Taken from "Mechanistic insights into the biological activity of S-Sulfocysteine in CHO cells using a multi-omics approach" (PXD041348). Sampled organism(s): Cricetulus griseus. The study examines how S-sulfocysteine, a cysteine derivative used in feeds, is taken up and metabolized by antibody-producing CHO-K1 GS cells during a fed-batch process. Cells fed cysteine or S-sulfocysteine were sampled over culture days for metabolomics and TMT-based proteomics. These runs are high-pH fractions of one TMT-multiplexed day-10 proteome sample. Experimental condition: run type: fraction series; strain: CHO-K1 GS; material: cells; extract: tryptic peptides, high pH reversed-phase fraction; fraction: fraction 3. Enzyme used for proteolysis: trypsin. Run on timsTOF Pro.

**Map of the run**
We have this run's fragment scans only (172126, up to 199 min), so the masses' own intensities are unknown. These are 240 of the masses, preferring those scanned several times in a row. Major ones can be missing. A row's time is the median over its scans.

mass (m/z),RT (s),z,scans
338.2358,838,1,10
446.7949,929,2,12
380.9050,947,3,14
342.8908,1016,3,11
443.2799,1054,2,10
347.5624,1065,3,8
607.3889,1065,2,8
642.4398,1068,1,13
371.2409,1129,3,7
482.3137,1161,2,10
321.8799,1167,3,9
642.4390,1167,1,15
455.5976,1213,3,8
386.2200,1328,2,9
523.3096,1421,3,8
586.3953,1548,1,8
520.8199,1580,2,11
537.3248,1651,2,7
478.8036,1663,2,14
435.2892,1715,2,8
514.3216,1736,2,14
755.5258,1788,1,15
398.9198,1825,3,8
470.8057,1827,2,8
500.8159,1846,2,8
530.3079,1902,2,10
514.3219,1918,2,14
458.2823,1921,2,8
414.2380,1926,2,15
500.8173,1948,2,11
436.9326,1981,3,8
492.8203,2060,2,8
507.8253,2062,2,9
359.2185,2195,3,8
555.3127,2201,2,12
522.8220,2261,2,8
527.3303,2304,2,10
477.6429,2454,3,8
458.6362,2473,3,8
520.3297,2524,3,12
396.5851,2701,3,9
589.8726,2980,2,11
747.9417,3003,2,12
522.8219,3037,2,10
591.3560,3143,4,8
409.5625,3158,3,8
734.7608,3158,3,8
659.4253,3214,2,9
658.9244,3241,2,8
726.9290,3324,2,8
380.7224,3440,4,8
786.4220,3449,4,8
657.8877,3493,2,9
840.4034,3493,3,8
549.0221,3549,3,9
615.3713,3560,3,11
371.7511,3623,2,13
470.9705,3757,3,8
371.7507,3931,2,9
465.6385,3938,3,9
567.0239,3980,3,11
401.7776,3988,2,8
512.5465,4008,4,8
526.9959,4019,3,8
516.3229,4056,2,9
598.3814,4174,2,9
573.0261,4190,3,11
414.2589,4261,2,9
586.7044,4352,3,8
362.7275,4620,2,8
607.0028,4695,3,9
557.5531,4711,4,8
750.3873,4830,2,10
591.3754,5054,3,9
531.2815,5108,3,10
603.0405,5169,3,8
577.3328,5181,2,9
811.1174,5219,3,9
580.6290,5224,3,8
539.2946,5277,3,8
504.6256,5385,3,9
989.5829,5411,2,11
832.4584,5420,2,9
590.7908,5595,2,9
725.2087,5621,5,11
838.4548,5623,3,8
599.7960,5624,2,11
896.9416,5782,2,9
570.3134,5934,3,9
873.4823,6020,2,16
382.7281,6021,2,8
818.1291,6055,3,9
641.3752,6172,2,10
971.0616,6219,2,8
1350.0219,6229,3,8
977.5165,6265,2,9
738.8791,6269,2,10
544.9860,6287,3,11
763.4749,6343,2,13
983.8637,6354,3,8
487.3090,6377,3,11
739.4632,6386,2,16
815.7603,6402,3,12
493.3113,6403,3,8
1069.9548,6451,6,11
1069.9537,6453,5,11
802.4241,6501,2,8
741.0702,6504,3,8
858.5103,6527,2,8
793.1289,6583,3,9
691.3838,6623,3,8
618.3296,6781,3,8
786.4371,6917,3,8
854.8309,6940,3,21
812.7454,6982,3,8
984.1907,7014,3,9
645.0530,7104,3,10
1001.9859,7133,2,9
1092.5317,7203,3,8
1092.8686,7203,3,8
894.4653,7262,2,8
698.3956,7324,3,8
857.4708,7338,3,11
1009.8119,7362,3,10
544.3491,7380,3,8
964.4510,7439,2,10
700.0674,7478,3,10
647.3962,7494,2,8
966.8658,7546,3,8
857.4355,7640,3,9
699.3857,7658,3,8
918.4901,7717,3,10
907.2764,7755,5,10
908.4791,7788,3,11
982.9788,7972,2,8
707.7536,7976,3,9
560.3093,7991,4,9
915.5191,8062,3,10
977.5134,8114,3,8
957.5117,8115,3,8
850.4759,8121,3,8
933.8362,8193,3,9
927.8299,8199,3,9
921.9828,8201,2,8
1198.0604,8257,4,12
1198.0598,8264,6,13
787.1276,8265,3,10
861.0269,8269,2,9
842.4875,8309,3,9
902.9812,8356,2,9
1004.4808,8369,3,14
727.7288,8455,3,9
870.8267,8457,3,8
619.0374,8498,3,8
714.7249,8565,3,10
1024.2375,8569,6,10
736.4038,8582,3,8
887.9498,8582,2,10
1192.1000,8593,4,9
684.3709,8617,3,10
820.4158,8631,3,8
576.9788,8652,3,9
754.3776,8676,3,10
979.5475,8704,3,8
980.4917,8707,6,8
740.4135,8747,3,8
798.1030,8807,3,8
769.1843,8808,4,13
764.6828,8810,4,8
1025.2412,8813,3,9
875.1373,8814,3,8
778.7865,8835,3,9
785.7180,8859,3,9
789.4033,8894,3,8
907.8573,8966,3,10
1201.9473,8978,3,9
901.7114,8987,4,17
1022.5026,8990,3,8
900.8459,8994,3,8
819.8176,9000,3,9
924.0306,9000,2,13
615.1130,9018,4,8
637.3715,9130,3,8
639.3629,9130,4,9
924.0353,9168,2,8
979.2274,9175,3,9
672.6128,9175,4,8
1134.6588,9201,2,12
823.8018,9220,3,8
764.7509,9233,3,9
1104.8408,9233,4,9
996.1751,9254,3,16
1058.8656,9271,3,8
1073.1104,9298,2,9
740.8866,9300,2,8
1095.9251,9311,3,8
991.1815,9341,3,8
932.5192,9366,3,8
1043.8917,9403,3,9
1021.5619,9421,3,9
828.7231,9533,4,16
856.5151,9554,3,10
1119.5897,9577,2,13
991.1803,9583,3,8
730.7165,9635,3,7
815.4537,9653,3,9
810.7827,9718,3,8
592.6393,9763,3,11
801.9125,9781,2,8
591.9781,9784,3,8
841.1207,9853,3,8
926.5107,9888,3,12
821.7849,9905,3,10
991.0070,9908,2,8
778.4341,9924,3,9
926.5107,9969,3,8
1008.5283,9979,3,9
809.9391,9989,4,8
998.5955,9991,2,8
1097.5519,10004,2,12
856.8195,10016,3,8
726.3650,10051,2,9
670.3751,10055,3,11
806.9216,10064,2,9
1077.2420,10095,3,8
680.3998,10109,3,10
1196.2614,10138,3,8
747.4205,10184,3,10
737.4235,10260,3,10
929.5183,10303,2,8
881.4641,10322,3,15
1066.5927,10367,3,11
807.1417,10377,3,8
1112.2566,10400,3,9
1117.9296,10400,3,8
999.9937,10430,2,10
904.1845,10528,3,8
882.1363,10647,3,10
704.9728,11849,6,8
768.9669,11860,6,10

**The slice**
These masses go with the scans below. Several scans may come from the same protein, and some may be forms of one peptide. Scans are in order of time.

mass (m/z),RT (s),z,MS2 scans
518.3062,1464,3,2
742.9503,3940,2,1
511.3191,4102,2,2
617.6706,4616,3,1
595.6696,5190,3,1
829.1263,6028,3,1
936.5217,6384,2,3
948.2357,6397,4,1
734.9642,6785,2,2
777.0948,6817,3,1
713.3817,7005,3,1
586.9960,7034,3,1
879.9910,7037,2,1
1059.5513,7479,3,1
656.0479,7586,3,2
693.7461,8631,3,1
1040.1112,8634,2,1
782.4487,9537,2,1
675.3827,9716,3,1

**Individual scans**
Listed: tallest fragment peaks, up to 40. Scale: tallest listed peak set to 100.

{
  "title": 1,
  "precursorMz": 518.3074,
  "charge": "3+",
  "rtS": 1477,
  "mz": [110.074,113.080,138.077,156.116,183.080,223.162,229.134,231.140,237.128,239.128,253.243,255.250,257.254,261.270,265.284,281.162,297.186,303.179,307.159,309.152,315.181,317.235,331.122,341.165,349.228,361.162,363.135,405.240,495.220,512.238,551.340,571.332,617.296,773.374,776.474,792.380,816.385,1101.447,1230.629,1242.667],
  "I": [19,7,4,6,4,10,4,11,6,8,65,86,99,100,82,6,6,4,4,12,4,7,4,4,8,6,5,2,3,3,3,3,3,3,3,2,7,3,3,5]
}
Match: [+304.2071]-K[+304.2071]AQANEQR (0.90)
From: Huntingtin-interacting protein 1 (I79_007259, G3HA18)
Ion assignments: y2 303.179 | y5 617.296 | y5^2+ 309.152 | y7 816.385

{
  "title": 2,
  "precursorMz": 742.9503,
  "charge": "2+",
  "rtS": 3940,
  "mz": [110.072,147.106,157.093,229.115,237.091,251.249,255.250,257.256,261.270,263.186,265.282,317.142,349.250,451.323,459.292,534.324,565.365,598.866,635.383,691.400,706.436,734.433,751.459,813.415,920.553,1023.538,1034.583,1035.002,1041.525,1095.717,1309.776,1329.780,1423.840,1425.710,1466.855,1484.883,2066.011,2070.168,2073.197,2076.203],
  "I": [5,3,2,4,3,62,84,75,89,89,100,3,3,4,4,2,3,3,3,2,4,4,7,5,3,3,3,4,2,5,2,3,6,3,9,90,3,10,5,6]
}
Match: [+304.2071]-TQTVSVNK[+304.2071] (0.90)
From: a variant or close relative of Huntingtin-interacting protein 1 (I79_007259, G3HA18)
Ion assignments: y1 451.323 | y2 565.365 | y4 751.459 | b2 534.324 | b4 734.433 | b6 920.553 | b7 1034.583

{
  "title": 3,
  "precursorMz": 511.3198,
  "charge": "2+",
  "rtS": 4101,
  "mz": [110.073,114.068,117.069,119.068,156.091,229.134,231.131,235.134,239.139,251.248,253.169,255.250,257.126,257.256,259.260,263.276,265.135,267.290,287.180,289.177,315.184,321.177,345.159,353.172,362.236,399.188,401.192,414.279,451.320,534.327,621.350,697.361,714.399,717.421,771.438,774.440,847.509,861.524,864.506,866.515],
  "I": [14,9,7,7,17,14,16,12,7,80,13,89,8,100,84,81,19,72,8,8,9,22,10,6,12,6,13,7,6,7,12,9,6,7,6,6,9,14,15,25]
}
Match: [+304.2071]-GATSLLR (0.30); something else (0.70)
From: Centrosomal protein of 131 kDa isoform X1 (Cep131, A0A9J7JNT5), if the peptide is right
Ion assignments: b1 362.236 | b3 534.327 | b4 621.350 | b6 847.509

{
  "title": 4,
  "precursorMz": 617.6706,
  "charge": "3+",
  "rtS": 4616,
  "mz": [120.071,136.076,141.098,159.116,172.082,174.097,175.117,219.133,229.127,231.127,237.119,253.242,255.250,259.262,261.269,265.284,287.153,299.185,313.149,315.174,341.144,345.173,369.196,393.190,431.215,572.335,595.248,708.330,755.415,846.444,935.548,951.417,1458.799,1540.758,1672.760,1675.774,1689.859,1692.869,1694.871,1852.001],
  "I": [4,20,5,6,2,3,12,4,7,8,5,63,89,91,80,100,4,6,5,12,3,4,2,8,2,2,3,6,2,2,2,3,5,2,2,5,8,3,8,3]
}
Match: [+304.2071]-YK[+304.2071]NELSDMSR (0.90)
From: Huntingtin-interacting protein 1 (I79_007259, G3HA18)
Ion assignments: y1 175.117 | y3 393.190 | y5 595.248 | y6 708.330 | y8 951.417 | b4^2+ 572.335 | b7 1458.799 | immonium Y 136.076

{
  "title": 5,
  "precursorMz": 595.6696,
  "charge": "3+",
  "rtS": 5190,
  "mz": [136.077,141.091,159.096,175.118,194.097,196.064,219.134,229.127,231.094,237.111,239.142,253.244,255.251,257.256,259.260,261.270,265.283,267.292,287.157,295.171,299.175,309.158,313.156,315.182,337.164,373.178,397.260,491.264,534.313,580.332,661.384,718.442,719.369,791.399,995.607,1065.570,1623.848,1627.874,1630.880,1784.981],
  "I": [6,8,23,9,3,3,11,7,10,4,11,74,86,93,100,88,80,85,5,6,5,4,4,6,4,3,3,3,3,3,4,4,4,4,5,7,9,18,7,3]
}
Match: [+304.2071]-K[+304.2071]EEAWMLNR (0.40); something else (0.60)
From: Centrosomal protein of 131 kDa isoform X1 (Cep131, A0A9J7JNT5), if the peptide is right
Ion assignments: y1 175.118 | y5 719.369 | b3 995.607

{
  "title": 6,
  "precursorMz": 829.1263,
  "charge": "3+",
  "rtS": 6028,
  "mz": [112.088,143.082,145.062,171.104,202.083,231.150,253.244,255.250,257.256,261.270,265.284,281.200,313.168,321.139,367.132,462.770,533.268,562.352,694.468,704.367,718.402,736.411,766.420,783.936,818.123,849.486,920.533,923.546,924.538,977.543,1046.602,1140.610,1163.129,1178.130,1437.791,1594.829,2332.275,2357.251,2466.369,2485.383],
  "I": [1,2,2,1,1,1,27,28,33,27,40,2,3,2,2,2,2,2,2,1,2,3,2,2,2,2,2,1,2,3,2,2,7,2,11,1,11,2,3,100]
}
Match: [+304.2071]-SGLSSLAGAPSLTDTESK[+304.2071]R (0.90)
From: Centrosomal protein 43 (Cep43, A0A9J7K3Q0)
Ion assignments: y5 924.538 | y5^2+ 462.770 | y7 1140.610 | y10 1437.791 | b3 562.352 | b5 736.411 | b6 849.486 | b7 920.533 | b8 977.543 | b5-H2O 718.402

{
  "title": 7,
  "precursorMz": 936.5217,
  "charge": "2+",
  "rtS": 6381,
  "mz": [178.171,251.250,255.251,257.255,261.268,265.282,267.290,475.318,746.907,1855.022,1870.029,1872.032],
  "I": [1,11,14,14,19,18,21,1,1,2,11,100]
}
Match: [+304.2071]-AVSSC[+57.0215]LEQLEK[+304.2071] (0.60); something else (0.40)
From: Huntingtin-interacting protein 1 (I79_007259, G3HA18), if the peptide is right
Ion assignments: b2 475.318 | prec 1872.032

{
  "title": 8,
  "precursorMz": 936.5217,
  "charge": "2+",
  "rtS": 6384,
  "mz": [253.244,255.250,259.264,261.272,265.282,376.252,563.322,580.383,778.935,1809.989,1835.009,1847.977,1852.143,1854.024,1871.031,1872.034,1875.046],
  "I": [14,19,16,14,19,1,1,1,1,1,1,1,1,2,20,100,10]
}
Match: [+304.2071]-AVSSC[+57.0215]LEQLEK[+304.2071] (0.60); something else (0.40)
From: Huntingtin-interacting protein 1 (I79_007259, G3HA18), if the peptide is right
Ion assignments: b1 376.252 | prec 1872.034

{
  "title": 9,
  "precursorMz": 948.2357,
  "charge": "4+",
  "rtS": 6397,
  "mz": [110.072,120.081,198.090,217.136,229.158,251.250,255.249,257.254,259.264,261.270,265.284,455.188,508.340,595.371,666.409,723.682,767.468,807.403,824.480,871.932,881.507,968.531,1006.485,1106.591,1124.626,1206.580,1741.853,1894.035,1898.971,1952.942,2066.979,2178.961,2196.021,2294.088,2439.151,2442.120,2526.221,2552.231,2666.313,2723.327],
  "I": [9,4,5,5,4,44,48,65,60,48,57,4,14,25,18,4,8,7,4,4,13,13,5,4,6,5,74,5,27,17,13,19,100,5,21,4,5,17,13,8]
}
Match: [+304.2071]-AGDSEQTLQNHQQPNGGEPFLIGVSGGTASGK[+304.2071] (0.90)
From: Uridine-cytidine kinase (Uck2, A0A8C2LGQ9)
Ion assignments: y2 508.340 | y3 595.371 | y4 666.409 | y5 767.468 | y6 824.480 | y7 881.507 | y8 968.531 | y10 1124.626 | b12^2+ 807.403 | b13 1741.853 | b15 1952.942 | b17 2066.979 | b18 2196.021 | b22 2666.313 | b23 2723.327 | internal PNGGE 455.188 | immonium H 110.072 | immonium F 120.081

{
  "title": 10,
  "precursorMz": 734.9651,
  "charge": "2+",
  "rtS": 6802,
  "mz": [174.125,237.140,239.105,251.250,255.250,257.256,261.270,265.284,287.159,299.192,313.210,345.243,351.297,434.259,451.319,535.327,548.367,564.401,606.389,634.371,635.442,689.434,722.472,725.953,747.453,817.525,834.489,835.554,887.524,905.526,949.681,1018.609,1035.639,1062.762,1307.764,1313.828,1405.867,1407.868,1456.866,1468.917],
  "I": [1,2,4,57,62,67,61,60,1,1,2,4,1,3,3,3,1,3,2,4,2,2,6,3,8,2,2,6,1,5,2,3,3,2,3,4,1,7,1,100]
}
Match: [+304.2071]-ETVLSALK[+304.2071] (0.90)
From: Huntingtin-interacting protein 1 (I79_007259, G3HA18)
Ion assignments: y1 451.319 | y2 564.401 | y3 635.442 | y4 722.472 | y5 835.554 | b1 434.259 | b3 634.371 | b4 747.453 | b5 834.489 | b6 905.526 | b7 1018.609 | b6-H2O 887.524 | prec-H2O^2+ 725.953 | prec 1468.917

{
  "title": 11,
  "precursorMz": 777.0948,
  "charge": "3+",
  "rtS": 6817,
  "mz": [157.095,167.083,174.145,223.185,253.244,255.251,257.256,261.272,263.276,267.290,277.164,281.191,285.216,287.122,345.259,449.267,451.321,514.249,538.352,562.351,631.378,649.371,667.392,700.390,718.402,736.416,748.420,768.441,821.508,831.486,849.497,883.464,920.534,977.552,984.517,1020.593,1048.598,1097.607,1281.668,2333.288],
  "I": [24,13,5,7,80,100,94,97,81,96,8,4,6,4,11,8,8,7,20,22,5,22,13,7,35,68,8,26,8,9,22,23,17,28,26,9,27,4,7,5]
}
Relative to scan 6, this peptide measures about 156.09 Da lighter. Shared peaks include scan 6's b3, b5, b6, b7 and b8. Shifted by that mass: that scan's y5 to 768.441 (y4 here), y7 to 984.517 (y6 here), y10 to 1281.668 (y9 here).
Match: [+304.2071]-SGLSSLAGAPSLTDTESK[+304.2071] (0.99)
From: Centrosomal protein 43 (Cep43, A0A9J7K3Q0)
Ion assignments: y1 451.321 | y2 538.352 | y3 667.392 | y4 768.441 | y5 883.464 | y6 984.517 | y7 1097.607 | y9 1281.668 | b2 449.267 | b3 562.351 | b5 736.416 | b6 849.497 | b7 920.534 | b8 977.552 | b9 1048.598 | b4-H2O 631.378 | b5-H2O 718.402 | b6-H2O 831.486 | a6 821.508 | a9 1020.593 | internal PSLTD 514.249

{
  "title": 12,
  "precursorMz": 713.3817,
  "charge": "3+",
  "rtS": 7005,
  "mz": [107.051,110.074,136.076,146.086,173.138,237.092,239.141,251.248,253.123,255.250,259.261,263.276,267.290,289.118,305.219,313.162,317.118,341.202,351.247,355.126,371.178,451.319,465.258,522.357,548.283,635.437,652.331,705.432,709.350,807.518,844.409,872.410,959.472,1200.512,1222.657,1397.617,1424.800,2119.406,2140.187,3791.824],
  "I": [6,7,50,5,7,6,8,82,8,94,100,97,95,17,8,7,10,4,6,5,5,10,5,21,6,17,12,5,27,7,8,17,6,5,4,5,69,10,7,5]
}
Match: [+304.2071]-MTDGYSGSDLTALAK[+304.2071] (0.99)
From: Spastin (Spast, A0A9J7JY99)
Ion assignments: y1 451.319 | y2 522.357 | y3 635.437 | y5 807.518 | b3 652.331 | b4 709.350 | b5 872.410 | b9-H2O 1200.512 | immonium Y 136.076

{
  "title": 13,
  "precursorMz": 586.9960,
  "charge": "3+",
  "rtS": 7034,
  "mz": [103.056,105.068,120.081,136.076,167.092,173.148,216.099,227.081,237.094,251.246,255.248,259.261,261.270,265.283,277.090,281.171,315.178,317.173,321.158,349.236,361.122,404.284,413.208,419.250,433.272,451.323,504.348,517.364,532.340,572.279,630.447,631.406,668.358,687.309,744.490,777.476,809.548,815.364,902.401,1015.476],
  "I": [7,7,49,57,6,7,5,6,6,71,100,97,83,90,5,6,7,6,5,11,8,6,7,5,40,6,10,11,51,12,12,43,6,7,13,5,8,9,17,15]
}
Match: [+304.2071]-QVVILSQDSFYR (0.99)
From: Uridine-cytidine kinase (Uck2, A0A8C2LGQ9)
Ion assignments: y4 572.279 | y5 687.309 | y6 815.364 | y7 902.401 | y8 1015.476 | b1 433.272 | b2 532.340 | b3 631.406 | b4 744.490 | y2-NH3 321.158 | a2 504.348 | immonium F 120.081 | immonium Y 136.076

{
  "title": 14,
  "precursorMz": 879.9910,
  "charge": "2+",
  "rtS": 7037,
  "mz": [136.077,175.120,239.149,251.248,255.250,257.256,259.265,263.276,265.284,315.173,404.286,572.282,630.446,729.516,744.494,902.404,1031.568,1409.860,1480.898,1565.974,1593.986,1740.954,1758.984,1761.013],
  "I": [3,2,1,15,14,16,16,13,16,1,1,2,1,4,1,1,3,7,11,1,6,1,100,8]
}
The same neutral mass as scan 13, at another charge and at about the same time. Recurring here: scan 13's b4, y4 and y7.
Match: [+304.2071]-QVVILSQDSFYR (0.90)
From: Uridine-cytidine kinase (Uck2, A0A8C2LGQ9)
Ion assignments: y1 175.120 | y4 572.282 | y7 902.404 | b4 744.494 | immonium Y 136.077

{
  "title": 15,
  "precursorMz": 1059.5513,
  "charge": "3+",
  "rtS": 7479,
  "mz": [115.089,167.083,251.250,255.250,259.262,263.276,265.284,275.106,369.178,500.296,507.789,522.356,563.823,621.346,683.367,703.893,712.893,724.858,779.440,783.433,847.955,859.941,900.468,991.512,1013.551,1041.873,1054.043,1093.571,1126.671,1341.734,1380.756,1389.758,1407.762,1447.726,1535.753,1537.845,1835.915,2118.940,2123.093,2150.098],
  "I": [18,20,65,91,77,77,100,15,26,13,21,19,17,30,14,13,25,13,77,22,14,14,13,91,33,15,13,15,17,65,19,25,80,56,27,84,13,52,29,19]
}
Match: [+304.2071]-SPGPEQILNTTLSSPSSNAPDPC[+57.0215]AK[+304.2071] (0.90)
From: Huntingtin-interacting protein 1 (I79_007259, G3HA18)
Ion assignments: y2 522.356 | y4 779.440 | y6 991.512 | y11 1447.726 | y15 1835.915 | b6 900.468 | b7 1013.551 | b10 1341.734 | b12-H2O 1537.845

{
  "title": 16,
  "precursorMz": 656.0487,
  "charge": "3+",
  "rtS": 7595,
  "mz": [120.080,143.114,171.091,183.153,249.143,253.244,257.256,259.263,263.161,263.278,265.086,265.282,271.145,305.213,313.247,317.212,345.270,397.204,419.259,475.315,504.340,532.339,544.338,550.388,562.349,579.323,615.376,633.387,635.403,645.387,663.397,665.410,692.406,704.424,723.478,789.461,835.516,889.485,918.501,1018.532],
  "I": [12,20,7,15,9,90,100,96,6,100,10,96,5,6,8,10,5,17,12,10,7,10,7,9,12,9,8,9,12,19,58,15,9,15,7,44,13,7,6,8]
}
Match: [+304.2071]-GISTPEELGLDK[+304.2071]V (0.99)
From: Cytochrome c oxidase subunit 5A, mitochondrial (LOC100765757, A0A3L7HNP1)
Ion assignments: y2 550.388 | y3 665.410 | y5 835.516 | b2 475.315 | b3 562.349 | b4 663.397 | b6 889.485 | b7 1018.532 | b3-H2O 544.338 | b4-H2O 645.387 | a4 635.403 | tag ion 305.213

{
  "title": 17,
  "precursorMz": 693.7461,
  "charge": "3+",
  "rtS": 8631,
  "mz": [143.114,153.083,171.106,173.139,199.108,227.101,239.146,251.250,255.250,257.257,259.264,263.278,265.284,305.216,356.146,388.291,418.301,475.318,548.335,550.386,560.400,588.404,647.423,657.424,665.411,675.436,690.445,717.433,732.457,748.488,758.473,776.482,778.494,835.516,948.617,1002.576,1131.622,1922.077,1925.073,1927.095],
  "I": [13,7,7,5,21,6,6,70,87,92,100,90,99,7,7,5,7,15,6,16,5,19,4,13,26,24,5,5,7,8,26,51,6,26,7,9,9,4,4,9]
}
Compared with scan 16, the neutral mass is about 113.09 Da heavier. Recurring here: scan 16's y2, y3 and y5. Moved by the same mass: scan 16's b2 to 588.404 (b3 here), b3 to 675.436 (b4 here), b4 to 776.482 (b5 here), b6 to 1002.576 (b7 here), b7 to 1131.622 (b8 here).
Match: [+304.2071]-LGISTPEELGLDK[+304.2071]V (0.99)
From: Cytochrome c oxidase subunit 5A, mitochondrial (LOC100765757, A0A3L7HNP1)
Ion assignments: y2 550.386 | y3 665.411 | y4 778.494 | y5 835.516 | y6 948.617 | b1 418.301 | b2 475.318 | b3 588.404 | b4 675.436 | b5 776.482 | b7 1002.576 | b8 1131.622 | b4-H2O 657.424 | b5-H2O 758.473 | a3 560.400 | a5 748.488 | internal PEE 356.146 | tag ion 305.216

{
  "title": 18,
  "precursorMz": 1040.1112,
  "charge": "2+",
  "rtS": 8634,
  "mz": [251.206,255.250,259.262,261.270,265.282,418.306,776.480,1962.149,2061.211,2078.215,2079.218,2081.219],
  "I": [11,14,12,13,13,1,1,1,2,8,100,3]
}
Match: [+304.2071]-LGISTPEELGLDK[+304.2071]V (0.60); something else (0.40)
From: Cytochrome c oxidase subunit 5A, mitochondrial (LOC100765757, A0A3L7HNP1), if the peptide is right
Ion assignments: b1 418.306 | b5 776.480 | b13 1962.149 | prec 2079.218

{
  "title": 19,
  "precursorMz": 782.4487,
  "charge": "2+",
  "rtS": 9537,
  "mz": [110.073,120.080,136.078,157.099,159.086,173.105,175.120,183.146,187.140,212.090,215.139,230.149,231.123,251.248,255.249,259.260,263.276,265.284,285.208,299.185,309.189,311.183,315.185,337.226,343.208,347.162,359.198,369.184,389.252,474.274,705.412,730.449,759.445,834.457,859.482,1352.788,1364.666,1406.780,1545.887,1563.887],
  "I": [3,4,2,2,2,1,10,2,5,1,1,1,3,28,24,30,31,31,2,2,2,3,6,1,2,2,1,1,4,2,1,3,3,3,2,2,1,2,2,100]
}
Match: [+304.2071]-ATLDELLDTLR (0.90)
From: Centrosomal protein of 131 kDa isoform X1 (Cep131, A0A9J7JNT5)
Ion assignments: y1 175.120 | y3 389.252 | y5^2+ 309.189 | y6 730.449 | b4 705.412 | b5 834.457

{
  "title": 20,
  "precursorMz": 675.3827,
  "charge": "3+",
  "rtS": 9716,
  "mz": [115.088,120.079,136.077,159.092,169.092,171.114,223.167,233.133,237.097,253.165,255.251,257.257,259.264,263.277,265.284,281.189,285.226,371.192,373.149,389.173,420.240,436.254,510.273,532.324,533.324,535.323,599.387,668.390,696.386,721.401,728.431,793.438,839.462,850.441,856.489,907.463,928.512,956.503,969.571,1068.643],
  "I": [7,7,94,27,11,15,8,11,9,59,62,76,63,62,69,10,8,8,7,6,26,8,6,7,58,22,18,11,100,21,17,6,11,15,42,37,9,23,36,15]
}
Match: [+304.2071]-DIYPYVIQELRPTL (0.99)
From: Cytochrome c oxidase subunit 5A, mitochondrial (LOC100765757, A0A3L7HNP1)
Ion assignments: y5 599.387 | y6 728.431 | y7 856.489 | y8 969.571 | y9 1068.643 | b1 420.240 | b2 533.324 | b3 696.386 | b4 793.438 | b5 956.503 | y7-NH3 839.462 | a3 668.390 | a5 928.512 | internal IQE 371.192 | immonium Y 136.077

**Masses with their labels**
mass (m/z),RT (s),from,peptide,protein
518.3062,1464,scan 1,[+304.2071]-K[+304.2071]AQANEQR,Huntingtin-interacting protein 1 (G3HA18)
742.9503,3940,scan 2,[+304.2071]-TQTVSVNK[+304.2071],a variant or close relative of Huntingtin-interacting protein 1 (G3HA18)
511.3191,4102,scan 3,[+304.2071]-GATSLLR (only a guess),"Cep131, if the peptide is right"
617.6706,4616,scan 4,[+304.2071]-YK[+304.2071]NELSDMSR,Huntingtin-interacting protein 1 (G3HA18)
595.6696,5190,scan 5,[+304.2071]-K[+304.2071]EEAWMLNR (only a guess),"Cep131, if the peptide is right"
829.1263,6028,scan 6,[+304.2071]-SGLSSLAGAPSLTDTESK[+304.2071]R,Cep43
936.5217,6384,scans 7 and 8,[+304.2071]-AVSSC[+57.0215]LEQLEK[+304.2071] (uncertain),"Huntingtin-interacting protein 1 (G3HA18), if the peptide is right"
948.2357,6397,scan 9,[+304.2071]-AGDSEQTLQNHQQPNGGEPFLIGVSGGTASGK[+304.2071],Uck2
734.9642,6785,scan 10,[+304.2071]-ETVLSALK[+304.2071],Huntingtin-interacting protein 1 (G3HA18)
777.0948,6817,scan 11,[+304.2071]-SGLSSLAGAPSLTDTESK[+304.2071],Cep43
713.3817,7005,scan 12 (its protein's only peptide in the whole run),[+304.2071]-MTDGYSGSDLTALAK[+304.2071],Spast (rests on one peptide)
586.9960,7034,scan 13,[+304.2071]-QVVILSQDSFYR,Uck2
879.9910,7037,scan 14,[+304.2071]-QVVILSQDSFYR,Uck2
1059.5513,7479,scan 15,[+304.2071]-SPGPEQILNTTLSSPSSNAPDPC[+57.0215]AK[+304.2071],Huntingtin-interacting protein 1 (G3HA18)
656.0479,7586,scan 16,[+304.2071]-GISTPEELGLDK[+304.2071]V,"Cytochrome c oxidase subunit 5A, mitochondrial (A0A3L7HNP1)"
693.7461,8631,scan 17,[+304.2071]-LGISTPEELGLDK[+304.2071]V,"Cytochrome c oxidase subunit 5A, mitochondrial (A0A3L7HNP1)"
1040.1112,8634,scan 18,[+304.2071]-LGISTPEELGLDK[+304.2071]V (uncertain),"Cytochrome c oxidase subunit 5A, mitochondrial (A0A3L7HNP1), if the peptide is right"
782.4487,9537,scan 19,[+304.2071]-ATLDELLDTLR,Cep131
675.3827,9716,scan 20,[+304.2071]-DIYPYVIQELRPTL,"Cytochrome c oxidase subunit 5A, mitochondrial (A0A3L7HNP1)"

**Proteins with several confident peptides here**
- Scans 1, 2, 4, 10 and 15: 5 peptides of Huntingtin-interacting protein 1 (I79_007259, G3HA18) or of its close relatives. Scans 7 and 8 may belong here too.
- Scans 6 and 11: 2 peptides of Centrosomal protein 43 (Cep43, A0A9J7K3Q0). These scans cover residues 293-311 of its 401 residues.
- Scans 9, 13 and 14: 2 peptides of Uridine-cytidine kinase (Uck2, A0A8C2LGQ9). These scans cover residues 2-33 and 55-66 of its 261 residues.
- Scans 16, 17 and 20: 3 peptides of Cytochrome c oxidase subunit 5A, mitochondrial (LOC100765757, A0A3L7HNP1). These scans cover residues 117-130 and 133-146 of its 146 residues. Scan 18 may belong here too.